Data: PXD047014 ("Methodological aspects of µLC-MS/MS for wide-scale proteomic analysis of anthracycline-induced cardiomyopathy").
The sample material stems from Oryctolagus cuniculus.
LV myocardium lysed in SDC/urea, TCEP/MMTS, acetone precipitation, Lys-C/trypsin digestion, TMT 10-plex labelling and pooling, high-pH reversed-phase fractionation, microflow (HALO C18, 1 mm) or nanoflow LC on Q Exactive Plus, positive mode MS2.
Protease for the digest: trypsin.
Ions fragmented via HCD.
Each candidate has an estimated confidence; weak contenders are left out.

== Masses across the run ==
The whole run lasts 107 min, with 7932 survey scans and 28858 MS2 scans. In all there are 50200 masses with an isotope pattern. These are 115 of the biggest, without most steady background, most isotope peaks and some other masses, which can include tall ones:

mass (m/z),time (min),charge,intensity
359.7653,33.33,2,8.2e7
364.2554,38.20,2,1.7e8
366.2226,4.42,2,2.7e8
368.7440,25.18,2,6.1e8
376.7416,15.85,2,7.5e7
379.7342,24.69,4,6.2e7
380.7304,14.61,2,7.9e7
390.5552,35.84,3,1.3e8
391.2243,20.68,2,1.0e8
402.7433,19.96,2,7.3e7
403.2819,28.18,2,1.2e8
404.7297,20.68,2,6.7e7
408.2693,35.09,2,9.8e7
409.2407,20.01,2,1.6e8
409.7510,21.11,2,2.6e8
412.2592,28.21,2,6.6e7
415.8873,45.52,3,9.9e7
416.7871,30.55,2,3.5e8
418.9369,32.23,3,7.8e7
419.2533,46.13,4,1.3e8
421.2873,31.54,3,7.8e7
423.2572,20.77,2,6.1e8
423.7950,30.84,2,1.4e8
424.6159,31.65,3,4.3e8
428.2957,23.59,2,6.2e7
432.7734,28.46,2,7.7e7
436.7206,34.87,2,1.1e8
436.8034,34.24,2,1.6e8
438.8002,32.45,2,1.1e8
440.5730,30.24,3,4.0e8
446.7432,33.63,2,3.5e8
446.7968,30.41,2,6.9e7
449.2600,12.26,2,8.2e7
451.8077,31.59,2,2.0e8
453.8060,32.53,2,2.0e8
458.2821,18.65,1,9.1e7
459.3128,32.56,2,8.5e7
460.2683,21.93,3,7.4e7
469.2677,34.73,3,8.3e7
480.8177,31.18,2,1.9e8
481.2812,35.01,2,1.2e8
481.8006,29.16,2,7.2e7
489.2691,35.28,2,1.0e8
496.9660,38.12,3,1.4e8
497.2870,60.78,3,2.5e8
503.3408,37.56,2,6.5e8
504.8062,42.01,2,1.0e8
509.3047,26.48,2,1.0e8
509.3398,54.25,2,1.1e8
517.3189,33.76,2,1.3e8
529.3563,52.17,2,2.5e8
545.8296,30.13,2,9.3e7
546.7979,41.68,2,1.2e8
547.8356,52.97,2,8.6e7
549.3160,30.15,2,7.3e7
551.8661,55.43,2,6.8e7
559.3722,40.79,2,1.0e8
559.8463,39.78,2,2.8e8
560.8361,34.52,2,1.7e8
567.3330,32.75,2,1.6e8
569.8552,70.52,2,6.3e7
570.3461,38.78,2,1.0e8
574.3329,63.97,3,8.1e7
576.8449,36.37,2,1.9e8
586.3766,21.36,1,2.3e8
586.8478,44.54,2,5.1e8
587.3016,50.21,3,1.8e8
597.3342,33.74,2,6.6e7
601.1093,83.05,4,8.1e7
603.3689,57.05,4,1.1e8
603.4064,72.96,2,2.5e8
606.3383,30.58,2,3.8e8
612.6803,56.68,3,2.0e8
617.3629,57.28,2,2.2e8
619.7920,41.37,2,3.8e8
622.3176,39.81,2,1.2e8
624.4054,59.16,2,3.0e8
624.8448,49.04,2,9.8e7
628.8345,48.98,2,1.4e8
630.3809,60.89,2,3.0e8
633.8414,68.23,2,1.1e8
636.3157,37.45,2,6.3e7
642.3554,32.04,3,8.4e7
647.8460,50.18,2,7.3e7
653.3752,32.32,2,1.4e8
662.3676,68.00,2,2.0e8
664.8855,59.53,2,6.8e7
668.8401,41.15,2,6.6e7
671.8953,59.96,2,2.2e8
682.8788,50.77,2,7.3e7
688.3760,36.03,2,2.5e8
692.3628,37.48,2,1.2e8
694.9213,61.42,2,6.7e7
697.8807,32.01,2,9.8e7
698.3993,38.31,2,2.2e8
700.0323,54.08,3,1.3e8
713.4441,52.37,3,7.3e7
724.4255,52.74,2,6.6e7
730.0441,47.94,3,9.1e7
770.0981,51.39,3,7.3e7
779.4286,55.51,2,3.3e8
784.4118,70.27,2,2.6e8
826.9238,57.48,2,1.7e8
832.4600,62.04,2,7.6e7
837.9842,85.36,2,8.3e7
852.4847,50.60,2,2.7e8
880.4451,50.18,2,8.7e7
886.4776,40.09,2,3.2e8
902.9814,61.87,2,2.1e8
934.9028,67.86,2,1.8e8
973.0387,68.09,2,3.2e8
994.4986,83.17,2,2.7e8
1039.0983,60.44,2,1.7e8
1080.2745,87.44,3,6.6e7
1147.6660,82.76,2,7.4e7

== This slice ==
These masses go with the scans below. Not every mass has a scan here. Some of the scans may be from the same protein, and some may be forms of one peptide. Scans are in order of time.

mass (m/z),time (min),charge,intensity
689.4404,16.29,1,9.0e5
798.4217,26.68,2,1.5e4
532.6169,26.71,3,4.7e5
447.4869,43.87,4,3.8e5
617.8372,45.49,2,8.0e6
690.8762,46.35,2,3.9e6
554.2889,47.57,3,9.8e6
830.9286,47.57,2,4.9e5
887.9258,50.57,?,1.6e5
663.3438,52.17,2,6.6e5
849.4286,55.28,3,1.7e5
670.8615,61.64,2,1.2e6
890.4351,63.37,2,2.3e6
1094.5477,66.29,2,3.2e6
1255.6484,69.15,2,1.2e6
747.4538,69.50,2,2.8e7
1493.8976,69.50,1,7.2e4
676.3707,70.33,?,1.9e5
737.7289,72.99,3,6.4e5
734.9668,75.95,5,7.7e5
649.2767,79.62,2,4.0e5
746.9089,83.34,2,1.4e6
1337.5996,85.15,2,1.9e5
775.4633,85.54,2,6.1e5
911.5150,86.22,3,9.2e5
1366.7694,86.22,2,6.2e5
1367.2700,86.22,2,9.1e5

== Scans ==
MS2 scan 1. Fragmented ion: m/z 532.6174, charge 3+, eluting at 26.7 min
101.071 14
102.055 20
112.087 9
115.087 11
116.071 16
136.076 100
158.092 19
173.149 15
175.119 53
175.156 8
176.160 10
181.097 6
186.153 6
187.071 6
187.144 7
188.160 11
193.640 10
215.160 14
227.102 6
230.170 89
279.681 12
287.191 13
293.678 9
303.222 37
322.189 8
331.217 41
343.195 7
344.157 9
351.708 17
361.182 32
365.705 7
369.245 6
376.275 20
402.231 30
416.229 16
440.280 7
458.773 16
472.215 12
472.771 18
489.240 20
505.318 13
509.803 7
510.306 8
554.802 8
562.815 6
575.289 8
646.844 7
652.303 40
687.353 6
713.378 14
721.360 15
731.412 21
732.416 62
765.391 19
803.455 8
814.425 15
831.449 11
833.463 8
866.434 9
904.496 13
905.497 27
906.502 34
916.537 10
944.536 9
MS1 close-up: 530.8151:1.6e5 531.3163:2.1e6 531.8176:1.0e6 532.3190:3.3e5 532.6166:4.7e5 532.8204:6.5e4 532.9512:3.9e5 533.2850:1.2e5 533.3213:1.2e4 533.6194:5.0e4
First choice: [+229.1629]-RAEGSTLYQGER
How sure: 0.99
Could also be: n/a
What each peak is: 101.07 is imm. Q | 102.06 is imm. E | 112.09 is imm. R-NH3 | 136.08 is imm. Y | 158.09 is y1-NH3+ | 175.12 is y1+ | 181.10 is y3++ | 193.64 is b1++ | 230.17 is tag ion | 293.68 is b3++ | 322.19 is b4++ | 344.16 is y3-NH3+ | 361.18 is y3+ | 365.71 is b5++ | 416.23 is b6++ | 440.28 is b2-NH3+ | 472.22 is y4-NH3+ | 472.77 is b7++ | 489.24 is y4+ | 646.84 is b10++ | 652.30 is y5+ | 713.38 is b5-NH3+ | 765.39 is y6+ | 803.46 is a6+ | 814.43 is b6-NH3+ | 831.45 is b6+ | 866.43 is y7+ | 916.54 is a7+ | 944.54 is b7+

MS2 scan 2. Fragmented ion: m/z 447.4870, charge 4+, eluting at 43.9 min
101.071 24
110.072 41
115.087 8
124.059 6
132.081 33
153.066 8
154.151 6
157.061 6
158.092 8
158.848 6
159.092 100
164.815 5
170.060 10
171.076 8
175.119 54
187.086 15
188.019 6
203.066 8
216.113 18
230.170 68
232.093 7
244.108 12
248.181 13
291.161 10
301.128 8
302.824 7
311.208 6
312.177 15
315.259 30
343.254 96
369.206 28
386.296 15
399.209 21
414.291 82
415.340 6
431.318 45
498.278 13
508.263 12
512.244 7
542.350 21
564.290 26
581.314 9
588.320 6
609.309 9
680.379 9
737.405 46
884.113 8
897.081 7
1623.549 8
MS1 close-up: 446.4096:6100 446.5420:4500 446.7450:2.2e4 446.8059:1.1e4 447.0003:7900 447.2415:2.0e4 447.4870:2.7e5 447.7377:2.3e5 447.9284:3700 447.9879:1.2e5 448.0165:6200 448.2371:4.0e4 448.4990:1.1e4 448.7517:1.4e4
First choice: [+229.1629]-LAQSNGWGVM[+15.9949]VSHR
How sure: 0.99
Could also be: n/a
What each peak is: 101.07 is imm. Q | 110.07 is imm. H | 158.09 is y1-NH3+ | 159.09 is imm. W | 175.12 is y1+ | 216.11 is int. GW-CO | 230.17 is tag ion | 244.11 is int. GW | 301.13 is int. GWG | 312.18 is y2+ | 315.26 is a1+ | 343.25 is b1+ | 386.30 is a2+ | 399.21 is y3+ | 414.29 is b2+ | 498.28 is y4+ | 542.35 is b3+ | 581.31 is y5-CH4SO+ | 680.38 is y6-CH4SO+ | 737.41 is y7-CH4SO+

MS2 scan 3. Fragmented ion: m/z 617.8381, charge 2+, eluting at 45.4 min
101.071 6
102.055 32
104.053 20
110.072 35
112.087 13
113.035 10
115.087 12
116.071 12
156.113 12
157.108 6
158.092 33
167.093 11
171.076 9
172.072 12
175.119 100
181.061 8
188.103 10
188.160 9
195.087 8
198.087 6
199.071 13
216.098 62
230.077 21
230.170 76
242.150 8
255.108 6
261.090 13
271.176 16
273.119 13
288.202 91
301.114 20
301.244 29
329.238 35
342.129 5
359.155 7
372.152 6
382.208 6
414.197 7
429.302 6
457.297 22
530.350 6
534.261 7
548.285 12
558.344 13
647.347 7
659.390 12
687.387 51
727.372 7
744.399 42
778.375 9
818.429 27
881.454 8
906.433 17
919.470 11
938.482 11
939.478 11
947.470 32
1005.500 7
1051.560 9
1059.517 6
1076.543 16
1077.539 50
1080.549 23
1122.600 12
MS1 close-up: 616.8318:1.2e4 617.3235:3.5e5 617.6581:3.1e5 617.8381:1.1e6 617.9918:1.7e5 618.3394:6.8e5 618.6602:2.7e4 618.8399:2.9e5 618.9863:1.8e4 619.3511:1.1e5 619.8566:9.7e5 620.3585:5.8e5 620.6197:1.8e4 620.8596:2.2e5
First choice: [+229.1629]-VQTEMELR
How sure: 0.99
Could also be: n/a
What each peak is: 101.07 is imm. Q | 102.06 is imm. E | 104.05 is imm. M | 112.09 is imm. R-NH3 | 157.11 is y1-H2O+ | 158.09 is y1-NH3+ | 175.12 is y1+ | 230.17 is tag ion | 261.09 is int. EM | 271.18 is y2-NH3+ | 288.20 is y2+ | 301.24 is a1+ | 329.24 is b1+ | 359.16 is int. QTE | 429.30 is a2+ | 457.30 is b2+ | 530.35 is a3+ | 548.29 is y4+ | 558.34 is b3+ | 659.39 is a4+ | 687.39 is b4+ | 778.38 is y6+ | 818.43 is b5+ | 906.43 is y7+ | 919.47 is a6+ | 947.47 is b6+

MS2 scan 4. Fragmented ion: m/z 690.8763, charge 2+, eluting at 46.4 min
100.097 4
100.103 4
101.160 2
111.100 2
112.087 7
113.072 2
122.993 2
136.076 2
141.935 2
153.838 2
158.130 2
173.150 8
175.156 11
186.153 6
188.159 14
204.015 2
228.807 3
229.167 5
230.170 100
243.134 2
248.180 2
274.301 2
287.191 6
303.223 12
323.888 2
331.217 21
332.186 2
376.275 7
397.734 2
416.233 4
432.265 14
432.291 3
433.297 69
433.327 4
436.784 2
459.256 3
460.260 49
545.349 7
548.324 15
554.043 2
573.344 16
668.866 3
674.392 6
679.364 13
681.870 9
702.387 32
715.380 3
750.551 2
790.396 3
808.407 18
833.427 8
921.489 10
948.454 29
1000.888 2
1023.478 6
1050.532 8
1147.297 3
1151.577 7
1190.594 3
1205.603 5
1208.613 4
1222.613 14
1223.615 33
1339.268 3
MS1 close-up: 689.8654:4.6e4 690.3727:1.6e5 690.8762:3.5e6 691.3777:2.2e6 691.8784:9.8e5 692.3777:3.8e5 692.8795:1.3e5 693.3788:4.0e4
First choice: [+229.1629]-TEIEMDGK[+229.1629]
How sure: 0.99
Could also be: n/a
What each peak is: 230.17 is tag ion | 243.13 is int. EI | 303.22 is a1+ | 331.22 is b1+ | 376.28 is y1+ | 432.27 is a2+ | 433.30 is y2+ | 460.26 is b2+ | 545.35 is a3+ | 548.32 is y3+ | 573.34 is b3+ | 674.39 is a4+ | 679.36 is y4+ | 681.87 is precursor-H2O++ | 702.39 is b4+ | 790.40 is y5-H2O+ | 808.41 is y5+ | 833.43 is b5+ | 921.49 is y6+ | 948.45 is b6+ | 1050.53 is y7+

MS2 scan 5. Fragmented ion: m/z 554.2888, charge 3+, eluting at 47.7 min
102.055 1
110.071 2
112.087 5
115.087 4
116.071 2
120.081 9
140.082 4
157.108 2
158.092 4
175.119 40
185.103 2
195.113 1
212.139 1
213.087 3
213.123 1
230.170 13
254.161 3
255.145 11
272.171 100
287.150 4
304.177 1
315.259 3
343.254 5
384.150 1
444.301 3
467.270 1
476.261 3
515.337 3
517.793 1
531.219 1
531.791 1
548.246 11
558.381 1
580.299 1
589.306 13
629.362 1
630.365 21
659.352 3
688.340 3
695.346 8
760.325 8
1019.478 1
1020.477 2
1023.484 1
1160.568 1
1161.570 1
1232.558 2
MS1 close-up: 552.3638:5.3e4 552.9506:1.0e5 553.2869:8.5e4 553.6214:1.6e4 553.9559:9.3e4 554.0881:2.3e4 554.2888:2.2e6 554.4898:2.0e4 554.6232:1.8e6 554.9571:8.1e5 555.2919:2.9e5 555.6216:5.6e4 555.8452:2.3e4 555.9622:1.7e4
First choice: [+229.1629]-LTADFREDPDPR
How sure: 0.99
Could also be: n/a
What each peak is: 102.06 is imm. E | 112.09 is imm. R-NH3 | 120.08 is imm. F | 157.11 is y1-H2O+ | 158.09 is y1-NH3+ | 175.12 is y1+ | 213.09 is int. DP | 230.17 is tag ion | 254.16 is y2-H2O+ | 255.15 is y2-NH3+ | 272.17 is y2+ | 304.18 is int. FR | 315.26 is a1+ | 343.25 is b1+ | 444.30 is b2+ | 467.27 is b6++ | 515.34 is b3+ | 531.79 is b7++ | 548.25 is int. DFRE | 580.30 is b8-H2O++ | 589.31 is b8++ | 630.37 is b4+ | 695.35 is b10++ | 1160.57 is b8-NH3+ | 1161.57 is b8-NH3+ isotope

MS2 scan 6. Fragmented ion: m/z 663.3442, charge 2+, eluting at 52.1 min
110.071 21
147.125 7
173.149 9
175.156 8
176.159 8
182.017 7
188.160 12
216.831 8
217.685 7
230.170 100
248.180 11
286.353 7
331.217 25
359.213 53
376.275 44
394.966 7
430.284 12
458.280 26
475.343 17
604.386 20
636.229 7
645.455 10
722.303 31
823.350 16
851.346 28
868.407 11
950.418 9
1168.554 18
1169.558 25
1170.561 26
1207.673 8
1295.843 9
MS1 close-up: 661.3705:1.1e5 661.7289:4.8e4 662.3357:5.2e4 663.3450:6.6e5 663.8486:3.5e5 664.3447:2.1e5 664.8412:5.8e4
First choice: [+229.1629]-EVC[+45.9877]DEVK[+229.1629]
How sure: 0.98
Could also be: n/a
What each peak is: 230.17 is tag ion | 331.22 is a1+ | 359.21 is b1+ | 376.28 is y1+ | 430.28 is a2+ | 458.28 is b2+ | 475.34 is y2+ | 604.39 is y3+ | 722.30 is b4+ | 823.35 is a5+ | 851.35 is b5+ | 868.41 is y5+ | 950.42 is b6+

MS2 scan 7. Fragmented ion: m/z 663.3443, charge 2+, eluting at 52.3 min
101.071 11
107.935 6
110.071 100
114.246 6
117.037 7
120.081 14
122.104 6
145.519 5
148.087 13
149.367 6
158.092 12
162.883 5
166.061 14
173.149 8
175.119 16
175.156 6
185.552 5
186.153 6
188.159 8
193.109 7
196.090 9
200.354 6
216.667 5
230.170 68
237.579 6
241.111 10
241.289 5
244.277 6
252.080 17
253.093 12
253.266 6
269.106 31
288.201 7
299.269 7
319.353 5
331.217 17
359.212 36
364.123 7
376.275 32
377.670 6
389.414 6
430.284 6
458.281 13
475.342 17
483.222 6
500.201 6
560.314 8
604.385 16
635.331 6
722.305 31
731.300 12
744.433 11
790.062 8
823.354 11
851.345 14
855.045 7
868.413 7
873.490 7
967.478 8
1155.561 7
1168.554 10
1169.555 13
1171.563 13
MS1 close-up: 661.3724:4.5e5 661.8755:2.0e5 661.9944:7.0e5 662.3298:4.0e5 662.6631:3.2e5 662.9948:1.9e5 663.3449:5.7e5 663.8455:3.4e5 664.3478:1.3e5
The same precursor as scan 6 and at about the same time. Shared peaks include scan 6's b1+, b2+, b4+, b5+, y1+, y2+, y3+ and y5+.
First choice: [+229.1629]-EVC[+45.9877]DEVK[+229.1629]
How sure: 0.95
Could also be: n/a
What each peak is: 230.17 is tag ion | 331.22 is a1+ | 359.21 is b1+ | 376.28 is y1+ | 430.28 is a2+ | 458.28 is b2+ | 475.34 is y2+ | 604.39 is y3+ | 722.31 is b4+ | 823.35 is a5+ | 851.35 is b5+ | 868.41 is y5+ | 967.48 is y6+

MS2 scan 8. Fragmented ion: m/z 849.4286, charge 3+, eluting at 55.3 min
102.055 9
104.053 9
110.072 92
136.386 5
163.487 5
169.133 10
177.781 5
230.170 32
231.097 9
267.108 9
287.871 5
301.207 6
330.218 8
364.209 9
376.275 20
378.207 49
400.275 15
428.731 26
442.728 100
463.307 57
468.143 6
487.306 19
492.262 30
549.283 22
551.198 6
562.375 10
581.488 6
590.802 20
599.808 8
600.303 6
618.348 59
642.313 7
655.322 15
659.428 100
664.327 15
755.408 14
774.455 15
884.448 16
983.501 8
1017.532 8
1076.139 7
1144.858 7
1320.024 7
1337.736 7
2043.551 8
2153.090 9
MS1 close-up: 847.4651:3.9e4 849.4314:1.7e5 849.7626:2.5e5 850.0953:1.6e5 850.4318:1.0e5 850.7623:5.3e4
First choice: [+229.1629]-AVSMHEVNTEMAENDPVSK[+229.1629]
How sure: 0.99
Could also be: n/a
What each peak is: 102.06 is imm. E | 104.05 is imm. M | 110.07 is imm. H | 230.17 is tag ion | 231.10 is int. TE | 267.11 is int. HE | 301.21 is b1+ | 330.22 is y4++ | 376.28 is y1+ | 378.21 is b5++ | 400.28 is b2+ | 442.73 is b6++ | 463.31 is y2+ | 487.31 is b3+ | 492.26 is b7++ | 549.28 is b8++ | 562.38 is y3+ | 590.80 is b9-H2O++ | 599.81 is b9++ | 618.35 is b4+ | 655.32 is b10-H2O++ | 659.43 is y4+ | 664.33 is b10++ | 755.41 is b5+ | 774.46 is y5+ | 884.45 is b6+ | 1017.53 is y7+

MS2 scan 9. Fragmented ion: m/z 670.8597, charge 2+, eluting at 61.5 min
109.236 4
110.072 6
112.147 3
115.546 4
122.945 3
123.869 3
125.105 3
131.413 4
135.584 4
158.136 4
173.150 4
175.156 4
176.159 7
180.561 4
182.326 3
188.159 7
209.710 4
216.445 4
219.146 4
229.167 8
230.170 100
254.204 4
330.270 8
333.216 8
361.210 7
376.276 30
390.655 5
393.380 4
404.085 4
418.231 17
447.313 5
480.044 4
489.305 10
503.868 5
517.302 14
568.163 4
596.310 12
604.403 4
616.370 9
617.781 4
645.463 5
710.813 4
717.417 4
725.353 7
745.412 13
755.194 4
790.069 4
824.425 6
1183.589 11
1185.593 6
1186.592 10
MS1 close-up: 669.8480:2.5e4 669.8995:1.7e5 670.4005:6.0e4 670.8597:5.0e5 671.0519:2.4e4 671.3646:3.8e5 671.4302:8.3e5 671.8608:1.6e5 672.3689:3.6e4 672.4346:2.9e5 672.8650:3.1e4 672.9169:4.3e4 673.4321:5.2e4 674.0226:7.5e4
First choice: [+229.1629]-MGVVEC[+45.9877]AK[+229.1629]
How sure: 0.99
Could also be: n/a
What each peak is: 230.17 is tag ion | 333.22 is a1+ | 361.21 is b1+ | 376.28 is y1+ | 418.23 is b2+ | 447.31 is y2+ | 489.31 is a3+ | 517.30 is b3+ | 596.31 is y3+ | 616.37 is b4+ | 717.42 is a5+ | 725.35 is y4+ | 745.41 is b5+ | 824.43 is y5+

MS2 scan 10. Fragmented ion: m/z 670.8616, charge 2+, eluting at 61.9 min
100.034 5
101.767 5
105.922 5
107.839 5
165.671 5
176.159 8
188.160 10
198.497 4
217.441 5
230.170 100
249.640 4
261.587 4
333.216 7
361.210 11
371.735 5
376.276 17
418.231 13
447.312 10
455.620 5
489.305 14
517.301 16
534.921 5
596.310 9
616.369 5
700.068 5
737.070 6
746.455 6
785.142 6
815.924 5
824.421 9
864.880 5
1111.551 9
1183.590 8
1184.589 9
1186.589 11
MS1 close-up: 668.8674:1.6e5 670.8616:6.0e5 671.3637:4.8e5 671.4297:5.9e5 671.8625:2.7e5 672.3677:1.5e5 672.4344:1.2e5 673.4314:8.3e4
The same precursor as scan 9 and at about the same time. The peaks in common include scan 9's b1+, b2+, b3+, b4+, y1+, y2+, y3+ and y5+.
First choice: [+229.1629]-MGVVEC[+45.9877]AK[+229.1629]
How sure: 0.99
Could also be: n/a
What each peak is: 230.17 is tag ion | 333.22 is a1+ | 361.21 is b1+ | 376.28 is y1+ | 418.23 is b2+ | 447.31 is y2+ | 489.31 is a3+ | 517.30 is b3+ | 596.31 is y3+ | 616.37 is b4+ | 824.42 is y5+

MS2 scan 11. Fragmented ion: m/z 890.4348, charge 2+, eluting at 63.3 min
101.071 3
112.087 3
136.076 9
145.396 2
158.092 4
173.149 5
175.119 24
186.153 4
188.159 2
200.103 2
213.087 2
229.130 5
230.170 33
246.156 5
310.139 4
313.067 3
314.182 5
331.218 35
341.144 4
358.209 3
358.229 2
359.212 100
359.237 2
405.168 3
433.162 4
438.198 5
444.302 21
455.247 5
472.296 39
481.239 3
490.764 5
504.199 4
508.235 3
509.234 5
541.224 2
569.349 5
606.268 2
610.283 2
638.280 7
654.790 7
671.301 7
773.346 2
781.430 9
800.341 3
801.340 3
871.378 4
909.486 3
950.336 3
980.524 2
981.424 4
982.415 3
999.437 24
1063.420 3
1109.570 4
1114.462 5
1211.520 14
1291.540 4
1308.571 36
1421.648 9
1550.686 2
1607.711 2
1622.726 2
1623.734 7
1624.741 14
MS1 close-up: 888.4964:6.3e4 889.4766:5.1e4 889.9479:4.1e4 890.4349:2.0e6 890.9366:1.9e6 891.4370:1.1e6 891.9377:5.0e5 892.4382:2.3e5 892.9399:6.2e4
First choice: [+229.1629]-ELPPDQAEYC[+45.9877]IAR
How sure: 0.99
Could also be: n/a
What each peak is: 101.07 is imm. Q | 112.09 is imm. R-NH3 | 136.08 is imm. Y | 158.09 is y1-NH3+ | 175.12 is y1+ | 200.10 is int. QA | 213.09 is int. PD | 229.13 is y2-NH3+ | 230.17 is tag ion | 246.16 is y2+ | 310.14 is int. PPD | 313.07 is int. YC[+45.9877] | 331.22 is a1+ | 341.14 is int. PDQ | 359.21 is b1+ | 359.24 is y3+ | 438.20 is int. PPDQ | 444.30 is a2+ | 472.30 is b2+ | 508.24 is y4+ | 509.23 is int. PPDQA | 541.22 is int. PDQAE | 569.35 is b3+ | 606.27 is y10++ | 638.28 is int. PPDQAE | 654.79 is y11++ | 671.30 is y5+ | 781.43 is b5+ | 800.34 is y6+ | 871.38 is y7+ | 909.49 is b6+ | 980.52 is b7+ | 981.42 is y8-H2O+ | 982.42 is y8-NH3+ | 999.44 is y8+ | 1109.57 is b8+ | 1114.46 is y9+ | 1211.52 is y10+ | 1291.54 is y11-NH3+ | 1308.57 is y11+

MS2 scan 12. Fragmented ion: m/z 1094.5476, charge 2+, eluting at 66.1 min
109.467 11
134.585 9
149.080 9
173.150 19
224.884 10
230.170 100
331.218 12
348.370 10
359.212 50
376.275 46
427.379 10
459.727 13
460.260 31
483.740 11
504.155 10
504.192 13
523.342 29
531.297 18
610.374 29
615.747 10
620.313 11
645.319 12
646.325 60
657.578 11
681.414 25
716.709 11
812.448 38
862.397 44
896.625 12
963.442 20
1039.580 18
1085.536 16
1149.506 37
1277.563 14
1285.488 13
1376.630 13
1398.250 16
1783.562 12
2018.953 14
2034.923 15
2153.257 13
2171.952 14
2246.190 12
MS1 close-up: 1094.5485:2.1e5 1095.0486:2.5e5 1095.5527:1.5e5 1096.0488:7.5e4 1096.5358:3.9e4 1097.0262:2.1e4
First choice: [+229.1629]-ETADTDTADQVMASFK[+229.1629]
How sure: 0.99
Could also be: n/a
What each peak is: 230.17 is tag ion | 331.22 is a1+ | 359.21 is b1+ | 376.28 is y1+ | 460.26 is b2+ | 523.34 is y2+ | 531.30 is b3+ | 610.37 is y3+ | 646.33 is b4+ | 681.41 is y4+ | 812.45 is y5+ | 862.40 is b6+ | 963.44 is b7+ | 1039.58 is y7+ | 1085.54 is precursor-H2O++ | 1149.51 is b9+ | 1277.56 is b10+ | 1376.63 is b11+

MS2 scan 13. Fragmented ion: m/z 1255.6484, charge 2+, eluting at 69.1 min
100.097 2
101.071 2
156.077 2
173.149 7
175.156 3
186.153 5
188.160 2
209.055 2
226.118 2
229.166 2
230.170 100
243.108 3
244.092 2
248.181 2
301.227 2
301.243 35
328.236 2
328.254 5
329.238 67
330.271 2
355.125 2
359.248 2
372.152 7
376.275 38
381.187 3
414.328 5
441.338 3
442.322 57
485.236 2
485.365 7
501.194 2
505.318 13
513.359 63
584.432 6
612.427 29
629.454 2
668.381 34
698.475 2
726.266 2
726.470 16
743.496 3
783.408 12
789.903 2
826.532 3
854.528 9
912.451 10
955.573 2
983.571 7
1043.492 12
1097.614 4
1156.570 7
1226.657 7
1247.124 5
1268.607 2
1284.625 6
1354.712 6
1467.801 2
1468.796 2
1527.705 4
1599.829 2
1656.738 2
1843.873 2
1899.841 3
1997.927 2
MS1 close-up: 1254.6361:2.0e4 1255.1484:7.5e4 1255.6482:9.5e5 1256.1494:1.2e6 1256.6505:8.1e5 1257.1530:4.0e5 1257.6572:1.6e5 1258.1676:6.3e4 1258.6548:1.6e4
First choice: [+229.1629]-VLAVNQENEQLMEDYEK[+229.1629]
How sure: 0.99
Could also be: n/a
What each peak is: 101.07 is imm. Q | 230.17 is tag ion | 243.11 is int. NQ | 244.09 is int. EN | 301.24 is a1+ | 329.24 is b1+ | 359.25 is y1-NH3+ | 372.15 is int. NQE | 376.28 is y1+ | 414.33 is a2+ | 442.32 is b2+ | 485.24 is int. NEQL | 485.37 is a3+ | 501.19 is int. QENE | 505.32 is y2+ | 513.36 is b3+ | 584.43 is a4+ | 612.43 is b4+ | 668.38 is y3+ | 698.48 is a5+ | 726.47 is b5+ | 783.41 is y4+ | 826.53 is a6+ | 854.53 is b6+ | 912.45 is y5+ | 955.57 is a7+ | 983.57 is b7+ | 1043.49 is y6+ | 1097.61 is b8+ | 1156.57 is y7+ | 1226.66 is b9+ | 1247.12 is precursor-NH3++ | 1284.63 is y8+ | 1354.71 is b10+ | 1467.80 is b11+ | 1468.80 is b11+ isotope | 1527.71 is y10+ | 1997.93 is y14+

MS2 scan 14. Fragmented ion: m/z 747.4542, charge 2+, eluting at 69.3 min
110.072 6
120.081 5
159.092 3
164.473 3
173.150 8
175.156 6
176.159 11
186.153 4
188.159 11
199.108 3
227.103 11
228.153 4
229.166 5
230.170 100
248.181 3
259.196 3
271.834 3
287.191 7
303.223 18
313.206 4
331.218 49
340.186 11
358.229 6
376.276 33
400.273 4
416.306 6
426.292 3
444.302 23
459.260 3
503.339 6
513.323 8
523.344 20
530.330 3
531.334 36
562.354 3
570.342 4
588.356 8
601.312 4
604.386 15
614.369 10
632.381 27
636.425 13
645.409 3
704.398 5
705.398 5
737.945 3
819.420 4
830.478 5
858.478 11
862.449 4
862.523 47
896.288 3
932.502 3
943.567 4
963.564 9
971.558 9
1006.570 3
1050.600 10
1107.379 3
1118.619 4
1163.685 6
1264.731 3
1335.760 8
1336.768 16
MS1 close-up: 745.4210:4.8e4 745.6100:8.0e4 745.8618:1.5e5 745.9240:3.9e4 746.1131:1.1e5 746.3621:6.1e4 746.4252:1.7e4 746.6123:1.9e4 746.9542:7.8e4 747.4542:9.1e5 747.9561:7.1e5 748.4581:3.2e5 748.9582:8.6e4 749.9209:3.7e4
First choice: [+229.1629]-TLSTPELFK[+229.1629]
How sure: 0.99
Could also be: n/a
What each peak is: 120.08 is imm. F | 199.11 is int. TP | 227.10 is int. PE | 230.17 is tag ion | 303.22 is a1+ | 331.22 is b1+ | 340.19 is int. PEL | 376.28 is y1+ | 416.31 is a2+ | 426.29 is b2-H2O+ | 444.30 is b2+ | 503.34 is a3+ | 513.32 is b3-H2O+ | 523.34 is y2+ | 531.33 is b3+ | 604.39 is a4+ | 614.37 is b4-H2O+ | 632.38 is b4+ | 636.43 is y3+ | 830.48 is a6+ | 858.48 is b6+ | 862.52 is y5+ | 943.57 is a7+ | 963.56 is y6+ | 971.56 is b7+ | 1050.60 is y7+ | 1118.62 is b8+ | 1163.69 is y8+

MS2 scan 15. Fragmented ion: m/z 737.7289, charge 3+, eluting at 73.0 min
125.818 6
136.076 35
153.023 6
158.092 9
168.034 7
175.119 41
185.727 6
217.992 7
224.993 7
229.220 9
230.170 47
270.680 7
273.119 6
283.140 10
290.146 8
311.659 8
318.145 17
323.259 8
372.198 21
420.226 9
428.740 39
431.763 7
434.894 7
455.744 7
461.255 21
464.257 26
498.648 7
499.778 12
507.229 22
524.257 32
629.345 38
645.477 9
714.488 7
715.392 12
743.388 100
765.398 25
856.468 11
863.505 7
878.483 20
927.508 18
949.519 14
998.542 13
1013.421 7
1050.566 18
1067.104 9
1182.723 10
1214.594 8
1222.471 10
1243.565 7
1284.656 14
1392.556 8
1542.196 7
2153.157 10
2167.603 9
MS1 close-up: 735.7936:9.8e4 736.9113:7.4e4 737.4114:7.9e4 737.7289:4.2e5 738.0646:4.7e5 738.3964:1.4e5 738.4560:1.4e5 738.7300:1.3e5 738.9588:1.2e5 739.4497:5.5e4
First choice: [+229.1629]-SGSPANLAAYTALLQPHDR
How sure: 0.99
Could also be: n/a
What each peak is: 136.08 is imm. Y | 158.09 is y1-NH3+ | 175.12 is y1+ | 230.17 is tag ion | 273.12 is y2-NH3+ | 283.14 is int. PAN | 290.15 is y2+ | 318.15 is y5-NH3++ | 461.26 is b3+ | 507.23 is y4-NH3+ | 524.26 is y4+ | 629.35 is b5+ | 715.39 is a6+ | 743.39 is b6+ | 765.40 is y6+ | 856.47 is b7+ | 878.48 is y7+ | 927.51 is b8+ | 949.52 is y8+ | 998.54 is b9+ | 1050.57 is y9+ | 1284.66 is y11+

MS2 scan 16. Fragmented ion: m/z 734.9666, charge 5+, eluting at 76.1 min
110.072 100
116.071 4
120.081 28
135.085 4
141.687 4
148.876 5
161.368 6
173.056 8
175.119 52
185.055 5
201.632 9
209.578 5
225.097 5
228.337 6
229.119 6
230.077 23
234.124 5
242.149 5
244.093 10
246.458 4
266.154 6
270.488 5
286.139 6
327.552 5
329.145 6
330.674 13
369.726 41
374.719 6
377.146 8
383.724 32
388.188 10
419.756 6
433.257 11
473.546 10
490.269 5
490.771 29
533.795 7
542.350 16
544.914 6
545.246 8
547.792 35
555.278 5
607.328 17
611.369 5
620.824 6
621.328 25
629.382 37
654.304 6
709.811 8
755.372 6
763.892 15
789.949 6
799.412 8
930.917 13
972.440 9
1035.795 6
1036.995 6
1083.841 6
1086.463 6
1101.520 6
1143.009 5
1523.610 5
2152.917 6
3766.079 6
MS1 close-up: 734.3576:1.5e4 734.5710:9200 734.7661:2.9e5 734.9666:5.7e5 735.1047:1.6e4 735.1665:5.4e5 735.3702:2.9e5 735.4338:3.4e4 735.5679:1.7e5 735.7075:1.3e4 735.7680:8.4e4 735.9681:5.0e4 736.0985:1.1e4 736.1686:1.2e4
First choice: [+229.1629]-VVNSHVDNFLDGALVLDVDERDQDDEEARR with an M+1 precursor
How sure: 0.99
Could also be: n/a
What each peak is: 110.07 is imm. H | 120.08 is imm. F | 173.06 is int. DG | 175.12 is y1+ | 201.63 is y3++ | 225.10 is int. SH | 229.12 is int. LD | 230.08 is int. DN | 242.15 is int. GAL | 244.09 is int. DQ | 266.15 is y4++ | 286.14 is int. LDG | 329.15 is int. VDN | 330.67 is y5++ | 374.72 is b5-H2O++ | 377.15 is int. DNF | 383.72 is b5++ | 388.19 is y6++ | 433.26 is b6++ | 473.55 is y11+++ | 490.77 is b7++ | 542.35 is b3+ | 544.91 is y13+++ | 545.25 is y13+++ isotope | 547.79 is b8++ | 611.37 is b4-H2O+ | 621.33 is b9++ | 629.38 is b4+ | 709.81 is y11++ | 763.89 is b12++ | 799.41 is b13++ | 930.92 is y15++ | 1037.00 is y17++

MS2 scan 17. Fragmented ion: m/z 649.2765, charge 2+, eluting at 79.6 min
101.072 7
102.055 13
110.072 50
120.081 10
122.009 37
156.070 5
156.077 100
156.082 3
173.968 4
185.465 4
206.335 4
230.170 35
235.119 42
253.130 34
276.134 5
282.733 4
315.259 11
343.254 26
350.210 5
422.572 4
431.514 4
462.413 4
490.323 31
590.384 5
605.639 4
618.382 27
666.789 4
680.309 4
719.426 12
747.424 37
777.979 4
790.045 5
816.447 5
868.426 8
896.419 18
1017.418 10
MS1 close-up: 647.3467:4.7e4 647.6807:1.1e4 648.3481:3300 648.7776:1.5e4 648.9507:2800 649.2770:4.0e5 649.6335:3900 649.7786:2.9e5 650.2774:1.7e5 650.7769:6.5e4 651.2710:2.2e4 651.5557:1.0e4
First choice: [+229.1629]-LFQEC[+45.9877]C[+45.9877]PH
How sure: 0.99
Could also be: n/a
What each peak is: 101.07 is imm. Q | 102.06 is imm. E | 110.07 is imm. H | 120.08 is imm. F | 156.08 is y1+ | 230.17 is tag ion | 235.12 is y2-H2O+ | 253.13 is y2+ | 276.13 is int. FQ | 315.26 is a1+ | 343.25 is b1+ | 490.32 is b2+ | 590.38 is a3+ | 618.38 is b3+ | 719.43 is a4+ | 747.42 is b4+ | 868.43 is a5+ | 896.42 is b5+

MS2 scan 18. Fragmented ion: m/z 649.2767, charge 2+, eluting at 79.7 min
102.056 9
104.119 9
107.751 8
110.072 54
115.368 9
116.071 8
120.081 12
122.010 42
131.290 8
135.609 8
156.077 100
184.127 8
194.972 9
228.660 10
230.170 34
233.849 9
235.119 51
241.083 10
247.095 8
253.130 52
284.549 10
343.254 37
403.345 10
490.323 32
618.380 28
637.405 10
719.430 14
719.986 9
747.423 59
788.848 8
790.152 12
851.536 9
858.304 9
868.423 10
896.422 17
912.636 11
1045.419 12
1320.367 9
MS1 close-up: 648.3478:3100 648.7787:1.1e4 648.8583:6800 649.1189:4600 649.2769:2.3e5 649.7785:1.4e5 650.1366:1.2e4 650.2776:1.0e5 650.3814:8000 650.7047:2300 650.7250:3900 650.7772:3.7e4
Same precursor as scan 17 and at about the same time. Shared peaks include scan 17's b1+, b2+, b3+, b4+, b5+, y1+ and y2+.
First choice: [+229.1629]-LFQEC[+45.9877]C[+45.9877]PH
How sure: 0.99
Could also be: n/a
What each peak is: 102.06 is imm. E | 110.07 is imm. H | 120.08 is imm. F | 156.08 is y1+ | 230.17 is tag ion | 235.12 is y2-H2O+ | 253.13 is y2+ | 343.25 is b1+ | 490.32 is b2+ | 618.38 is b3+ | 719.43 is a4+ | 747.42 is b4+ | 868.42 is a5+ | 896.42 is b5+ | 1045.42 is b6+

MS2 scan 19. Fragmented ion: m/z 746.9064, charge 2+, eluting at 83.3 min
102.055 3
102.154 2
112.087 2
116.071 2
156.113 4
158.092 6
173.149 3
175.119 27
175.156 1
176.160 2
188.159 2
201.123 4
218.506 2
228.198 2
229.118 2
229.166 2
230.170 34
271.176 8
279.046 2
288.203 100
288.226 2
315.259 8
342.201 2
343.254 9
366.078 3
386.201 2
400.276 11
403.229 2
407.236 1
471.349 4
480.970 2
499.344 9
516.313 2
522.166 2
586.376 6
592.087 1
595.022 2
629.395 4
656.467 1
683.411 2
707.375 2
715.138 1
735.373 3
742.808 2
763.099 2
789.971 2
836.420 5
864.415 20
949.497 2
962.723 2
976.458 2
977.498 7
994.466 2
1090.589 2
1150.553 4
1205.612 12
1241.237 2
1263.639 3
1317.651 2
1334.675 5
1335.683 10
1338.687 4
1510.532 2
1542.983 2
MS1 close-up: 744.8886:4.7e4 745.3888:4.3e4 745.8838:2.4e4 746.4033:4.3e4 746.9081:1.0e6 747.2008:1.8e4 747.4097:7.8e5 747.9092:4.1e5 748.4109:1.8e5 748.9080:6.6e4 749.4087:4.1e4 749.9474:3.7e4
First choice: [+229.1629]-LGVSC[+45.9877]EIIDLR
How sure: 0.99
Could also be: n/a
What each peak is: 102.06 is imm. E | 112.09 is imm. R-NH3 | 158.09 is y1-NH3+ | 175.12 is y1+ | 201.12 is int. ID-CO | 229.12 is int. ID | 230.17 is tag ion | 271.18 is y2-NH3+ | 279.05 is int. C[+45.9877]E | 288.20 is y2+ | 315.26 is a1+ | 342.20 is int. IID | 343.25 is b1+ | 366.08 is int. SC[+45.9877]E | 386.20 is y3-NH3+ | 400.28 is b2+ | 403.23 is y3+ | 471.35 is a3+ | 499.34 is b3+ | 516.31 is y4+ | 586.38 is b4+ | 629.40 is y5+ | 707.38 is a5+ | 735.37 is b5+ | 836.42 is a6+ | 864.42 is b6+ | 949.50 is a7+ | 976.46 is y8-H2O+ | 977.50 is b7+ | 994.47 is y8+ | 1090.59 is b8+ | 1150.55 is y10+ | 1205.61 is b9+

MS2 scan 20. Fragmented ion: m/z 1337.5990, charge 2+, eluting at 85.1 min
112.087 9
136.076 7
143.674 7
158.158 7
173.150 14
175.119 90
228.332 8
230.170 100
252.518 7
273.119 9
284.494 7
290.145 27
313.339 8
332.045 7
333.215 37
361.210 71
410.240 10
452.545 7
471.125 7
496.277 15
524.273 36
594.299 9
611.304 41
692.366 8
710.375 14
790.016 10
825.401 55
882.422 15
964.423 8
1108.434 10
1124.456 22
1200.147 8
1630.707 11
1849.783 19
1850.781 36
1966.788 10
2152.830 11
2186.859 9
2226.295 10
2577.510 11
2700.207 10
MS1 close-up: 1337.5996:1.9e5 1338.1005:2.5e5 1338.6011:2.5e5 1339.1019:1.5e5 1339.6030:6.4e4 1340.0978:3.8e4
First choice: [+229.1629]-MYSVN[+0.9840]GYTFGSLPGLSMC[+45.9877]AEDR
How sure: 0.90
Could also be: n/a
What each peak is: 112.09 is imm. R-NH3 | 136.08 is imm. Y | 175.12 is y1+ | 230.17 is tag ion | 273.12 is y2-NH3+ | 290.15 is y2+ | 333.22 is a1+ | 361.21 is b1+ | 496.28 is a2+ | 524.27 is b2+ | 611.30 is b3+ | 692.37 is b4-H2O+ | 710.38 is b4+ | 825.40 is b5+ | 882.42 is b6+ | 1124.46 is y10+ | 1849.78 is y17+ | 1850.78 is y17+ isotope

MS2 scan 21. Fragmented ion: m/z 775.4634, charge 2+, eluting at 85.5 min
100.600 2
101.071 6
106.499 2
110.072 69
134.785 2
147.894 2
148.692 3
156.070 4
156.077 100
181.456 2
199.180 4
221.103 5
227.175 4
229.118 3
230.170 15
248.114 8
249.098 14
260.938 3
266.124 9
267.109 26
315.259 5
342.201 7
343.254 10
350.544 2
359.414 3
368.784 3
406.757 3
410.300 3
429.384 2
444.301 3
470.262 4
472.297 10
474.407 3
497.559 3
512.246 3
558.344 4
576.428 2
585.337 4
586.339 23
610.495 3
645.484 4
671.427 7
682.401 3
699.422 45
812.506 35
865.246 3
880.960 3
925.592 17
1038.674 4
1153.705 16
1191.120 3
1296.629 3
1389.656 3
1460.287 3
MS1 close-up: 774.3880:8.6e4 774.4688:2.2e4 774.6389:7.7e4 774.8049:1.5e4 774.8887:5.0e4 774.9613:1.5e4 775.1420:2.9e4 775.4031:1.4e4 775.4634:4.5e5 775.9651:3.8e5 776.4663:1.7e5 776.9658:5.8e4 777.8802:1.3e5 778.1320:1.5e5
First choice: [+229.1629]-LENLLLLDLQH
How sure: 0.99
Could also be: n/a
What each peak is: 101.07 is imm. Q | 110.07 is imm. H | 156.08 is y1+ | 199.18 is int. LL-CO | 227.18 is int. LL | 229.12 is int. LD | 230.17 is tag ion | 266.12 is y2-H2O+ | 267.11 is y2-NH3+ | 315.26 is a1+ | 342.20 is int. LLD | 343.25 is b1+ | 444.30 is a2+ | 470.26 is int. ENLL | 472.30 is b2+ | 512.25 is y4+ | 558.34 is a3+ | 586.34 is b3+ | 671.43 is a4+ | 682.40 is b4-NH3+ | 699.42 is b4+ | 812.51 is b5+ | 925.59 is b6+ | 1038.67 is b7+ | 1153.71 is b8+

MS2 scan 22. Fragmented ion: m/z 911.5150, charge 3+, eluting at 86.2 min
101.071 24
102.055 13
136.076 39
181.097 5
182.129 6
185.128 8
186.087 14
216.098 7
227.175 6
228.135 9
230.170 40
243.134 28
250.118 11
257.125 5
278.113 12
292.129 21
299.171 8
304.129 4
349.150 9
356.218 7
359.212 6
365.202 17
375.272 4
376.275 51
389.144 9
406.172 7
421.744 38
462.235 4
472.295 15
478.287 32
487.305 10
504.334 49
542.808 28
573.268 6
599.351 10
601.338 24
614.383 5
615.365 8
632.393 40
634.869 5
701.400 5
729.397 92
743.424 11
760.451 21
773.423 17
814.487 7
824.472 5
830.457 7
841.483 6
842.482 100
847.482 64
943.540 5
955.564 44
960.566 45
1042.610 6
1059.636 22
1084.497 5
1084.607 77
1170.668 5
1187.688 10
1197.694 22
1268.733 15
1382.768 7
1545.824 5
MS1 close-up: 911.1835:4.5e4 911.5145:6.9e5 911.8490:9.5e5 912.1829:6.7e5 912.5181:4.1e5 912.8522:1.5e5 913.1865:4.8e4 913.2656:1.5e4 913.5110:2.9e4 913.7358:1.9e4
First choice: [+229.1629]-EIEQLIELANYQVLSQQQK[+229.1629]
How sure: 0.99
Could also be: n/a
What each peak is: 101.07 is imm. Q | 102.06 is imm. E | 136.08 is imm. Y | 185.13 is int. LA | 186.09 is int. AN | 216.10 is int. SQ | 227.18 is int. LI | 228.14 is int. QV | 230.17 is tag ion | 243.13 is int. IE | 250.12 is int. NY-CO | 257.13 is int. QQ | 278.11 is int. NY | 292.13 is int. YQ | 299.17 is int. LAN | 349.15 is int. ANY | 356.22 is int. LIE | 359.21 is b1+ | 376.28 is y1+ | 406.17 is int. NYQ | 462.24 is int. LANY | 472.30 is b2+ | 487.31 is y2-NH3+ | 504.33 is y2+ | 601.34 is b3+ | 614.38 is y3-H2O+ | 615.37 is y3-NH3+ | 632.39 is y3+ | 701.40 is a4+ | 729.40 is b4+ | 743.42 is y4-NH3+ | 760.45 is y4+ | 814.49 is a5+ | 824.47 is b5-H2O+ | 830.46 is y5-NH3+ | 842.48 is b5+ | 847.48 is y5+ | 943.54 is y6-NH3+ | 955.56 is b6+ | 960.57 is y6+ | 1042.61 is y7-NH3+ | 1059.64 is y7+ | 1084.61 is b7+ | 1170.67 is y8-NH3+ | 1187.69 is y8+ | 1197.69 is b8+ | 1268.73 is b9+ | 1382.77 is b10+ | 1545.82 is b11+

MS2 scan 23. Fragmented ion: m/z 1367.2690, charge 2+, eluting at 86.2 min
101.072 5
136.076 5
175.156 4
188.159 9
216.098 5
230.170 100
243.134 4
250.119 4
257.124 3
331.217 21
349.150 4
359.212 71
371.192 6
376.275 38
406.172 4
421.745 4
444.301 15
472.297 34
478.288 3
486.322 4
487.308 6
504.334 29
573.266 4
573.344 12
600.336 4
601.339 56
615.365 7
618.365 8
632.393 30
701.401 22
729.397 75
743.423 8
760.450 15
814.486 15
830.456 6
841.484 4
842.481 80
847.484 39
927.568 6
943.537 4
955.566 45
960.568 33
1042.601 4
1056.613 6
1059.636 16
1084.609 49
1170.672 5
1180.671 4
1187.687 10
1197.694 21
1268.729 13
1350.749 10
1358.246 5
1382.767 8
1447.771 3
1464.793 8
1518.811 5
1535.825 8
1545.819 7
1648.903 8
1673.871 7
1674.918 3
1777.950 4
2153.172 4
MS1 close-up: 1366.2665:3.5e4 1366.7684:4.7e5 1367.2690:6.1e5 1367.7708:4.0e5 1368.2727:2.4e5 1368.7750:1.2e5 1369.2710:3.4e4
First choice: [+229.1629]-EIEQLIELANYQVLSQQQK[+229.1629] with an M+1 precursor
How sure: 0.99
Could also be: n/a
What each peak is: 101.07 is imm. Q | 136.08 is imm. Y | 216.10 is int. SQ | 230.17 is tag ion | 243.13 is int. IE | 257.12 is int. QQ | 331.22 is a1+ | 349.15 is int. ANY | 359.21 is b1+ | 371.19 is int. IEQ | 376.28 is y1+ | 406.17 is int. NYQ | 444.30 is a2+ | 472.30 is b2+ | 486.32 is y2-H2O+ | 487.31 is y2-NH3+ | 504.33 is y2+ | 573.34 is a3+ | 601.34 is b3+ | 615.37 is y3-NH3+ | 632.39 is y3+ | 701.40 is a4+ | 729.40 is b4+ | 743.42 is y4-NH3+ | 760.45 is y4+ | 814.49 is a5+ | 830.46 is y5-NH3+ | 842.48 is b5+ | 847.48 is y5+ | 927.57 is a6+ | 943.54 is y6-NH3+ | 955.57 is b6+ | 960.57 is y6+ | 1042.60 is y7-NH3+ | 1056.61 is a7+ | 1059.64 is y7+ | 1084.61 is b7+ | 1170.67 is y8-NH3+ | 1180.67 is b8-NH3+ | 1187.69 is y8+ | 1197.69 is b8+ | 1268.73 is b9+ | 1350.75 is y9+ | 1358.25 is precursor-NH3++ | 1382.77 is b10+ | 1447.77 is y10-NH3+ | 1464.79 is y10+ | 1518.81 is y11-NH3+ | 1535.83 is y11+ | 1777.95 is y13+

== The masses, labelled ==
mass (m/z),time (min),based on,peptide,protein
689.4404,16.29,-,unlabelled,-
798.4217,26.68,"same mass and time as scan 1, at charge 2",[+229.1629]-RAEGSTLYQGER,Ceruloplasmin (A0A5F9CI66)
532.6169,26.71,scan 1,[+229.1629]-RAEGSTLYQGER,Ceruloplasmin (A0A5F9CI66)
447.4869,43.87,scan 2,[+229.1629]-LAQSNGWGVM[+15.9949]VSHR,ENO3
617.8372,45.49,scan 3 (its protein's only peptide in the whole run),[+229.1629]-VQTEMELR,SMYD1 (rests on one peptide)
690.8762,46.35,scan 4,[+229.1629]-TEIEMDGK[+229.1629],SLC8A1
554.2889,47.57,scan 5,[+229.1629]-LTADFREDPDPR,GOT1
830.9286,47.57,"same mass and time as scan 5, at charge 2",[+229.1629]-LTADFREDPDPR,GOT1
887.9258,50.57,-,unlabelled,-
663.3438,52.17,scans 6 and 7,[+229.1629]-EVC[+45.9877]DEVK[+229.1629],SHMT2
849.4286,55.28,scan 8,[+229.1629]-AVSMHEVNTEMAENDPVSK[+229.1629],SLC8A1
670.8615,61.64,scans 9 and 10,[+229.1629]-MGVVEC[+45.9877]AK[+229.1629],PA2G4
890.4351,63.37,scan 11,[+229.1629]-ELPPDQAEYC[+45.9877]IAR,ACTN1
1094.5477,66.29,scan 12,[+229.1629]-ETADTDTADQVMASFK[+229.1629],ACTN1
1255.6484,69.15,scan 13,[+229.1629]-VLAVNQENEQLMEDYEK[+229.1629],ACTN1
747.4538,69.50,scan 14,[+229.1629]-TLSTPELFK[+229.1629],GOT1
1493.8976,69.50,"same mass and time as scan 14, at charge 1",[+229.1629]-TLSTPELFK[+229.1629],GOT1
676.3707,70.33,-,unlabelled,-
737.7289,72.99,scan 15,[+229.1629]-SGSPANLAAYTALLQPHDR,SHMT2
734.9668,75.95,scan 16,[+229.1629]-VVNSHVDNFLDGALVLDVDERDQDDEEARR with an M+1 precursor,SLC8A1
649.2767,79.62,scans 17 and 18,[+229.1629]-LFQEC[+45.9877]C[+45.9877]PH,HNRNPK
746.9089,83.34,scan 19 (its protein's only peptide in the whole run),[+229.1629]-LGVSC[+45.9877]EIIDLR,BCKDHB (rests on one peptide)
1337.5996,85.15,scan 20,[+229.1629]-MYSVN[+0.9840]GYTFGSLPGLSMC[+45.9877]AEDR,Ceruloplasmin (A0A5F9CI66)
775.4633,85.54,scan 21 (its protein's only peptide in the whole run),[+229.1629]-LENLLLLDLQH,PRELP (rests on one peptide)
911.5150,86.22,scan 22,[+229.1629]-EIEQLIELANYQVLSQQQK[+229.1629],SLC8A1
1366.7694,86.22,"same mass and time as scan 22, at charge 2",[+229.1629]-EIEQLIELANYQVLSQQQK[+229.1629],SLC8A1
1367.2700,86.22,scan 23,[+229.1629]-EIEQLIELANYQVLSQQQK[+229.1629] with an M+1 precursor,SLC8A1

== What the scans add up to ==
- Scans 1 and 20: 2 peptides of Ceruloplasmin (CP, A0A5F9CI66). These scans cover residues 261-282 and 723-734 of its 1098 residues.
- Scans 4, 8, 16, 22 and 23: 4 peptides of Sodium/calcium exchanger 1 (SLC8A1, A0A5F9CIA3). These scans cover residues 287-324, 341-359 and 390-408 of its 973 residues.
- Scans 5 and 14: 2 peptides of Aspartate aminotransferase (GOT1, G1T332). These scans cover residues 21-32 and 310-318 of its 413 residues.
- Scans 6, 7 and 15: 2 peptides of Serine hydroxymethyltransferase, mitochondrial (SHMT2, P14519). These scans cover residues 142-160 and 239-245 of its 504 residues.
- Scans 11, 12 and 13: 3 peptides of Actinin alpha 1 (ACTN1, A0A5F9DRU0). These scans cover residues 333-349, 909-924 and 941-953 of its 982 residues.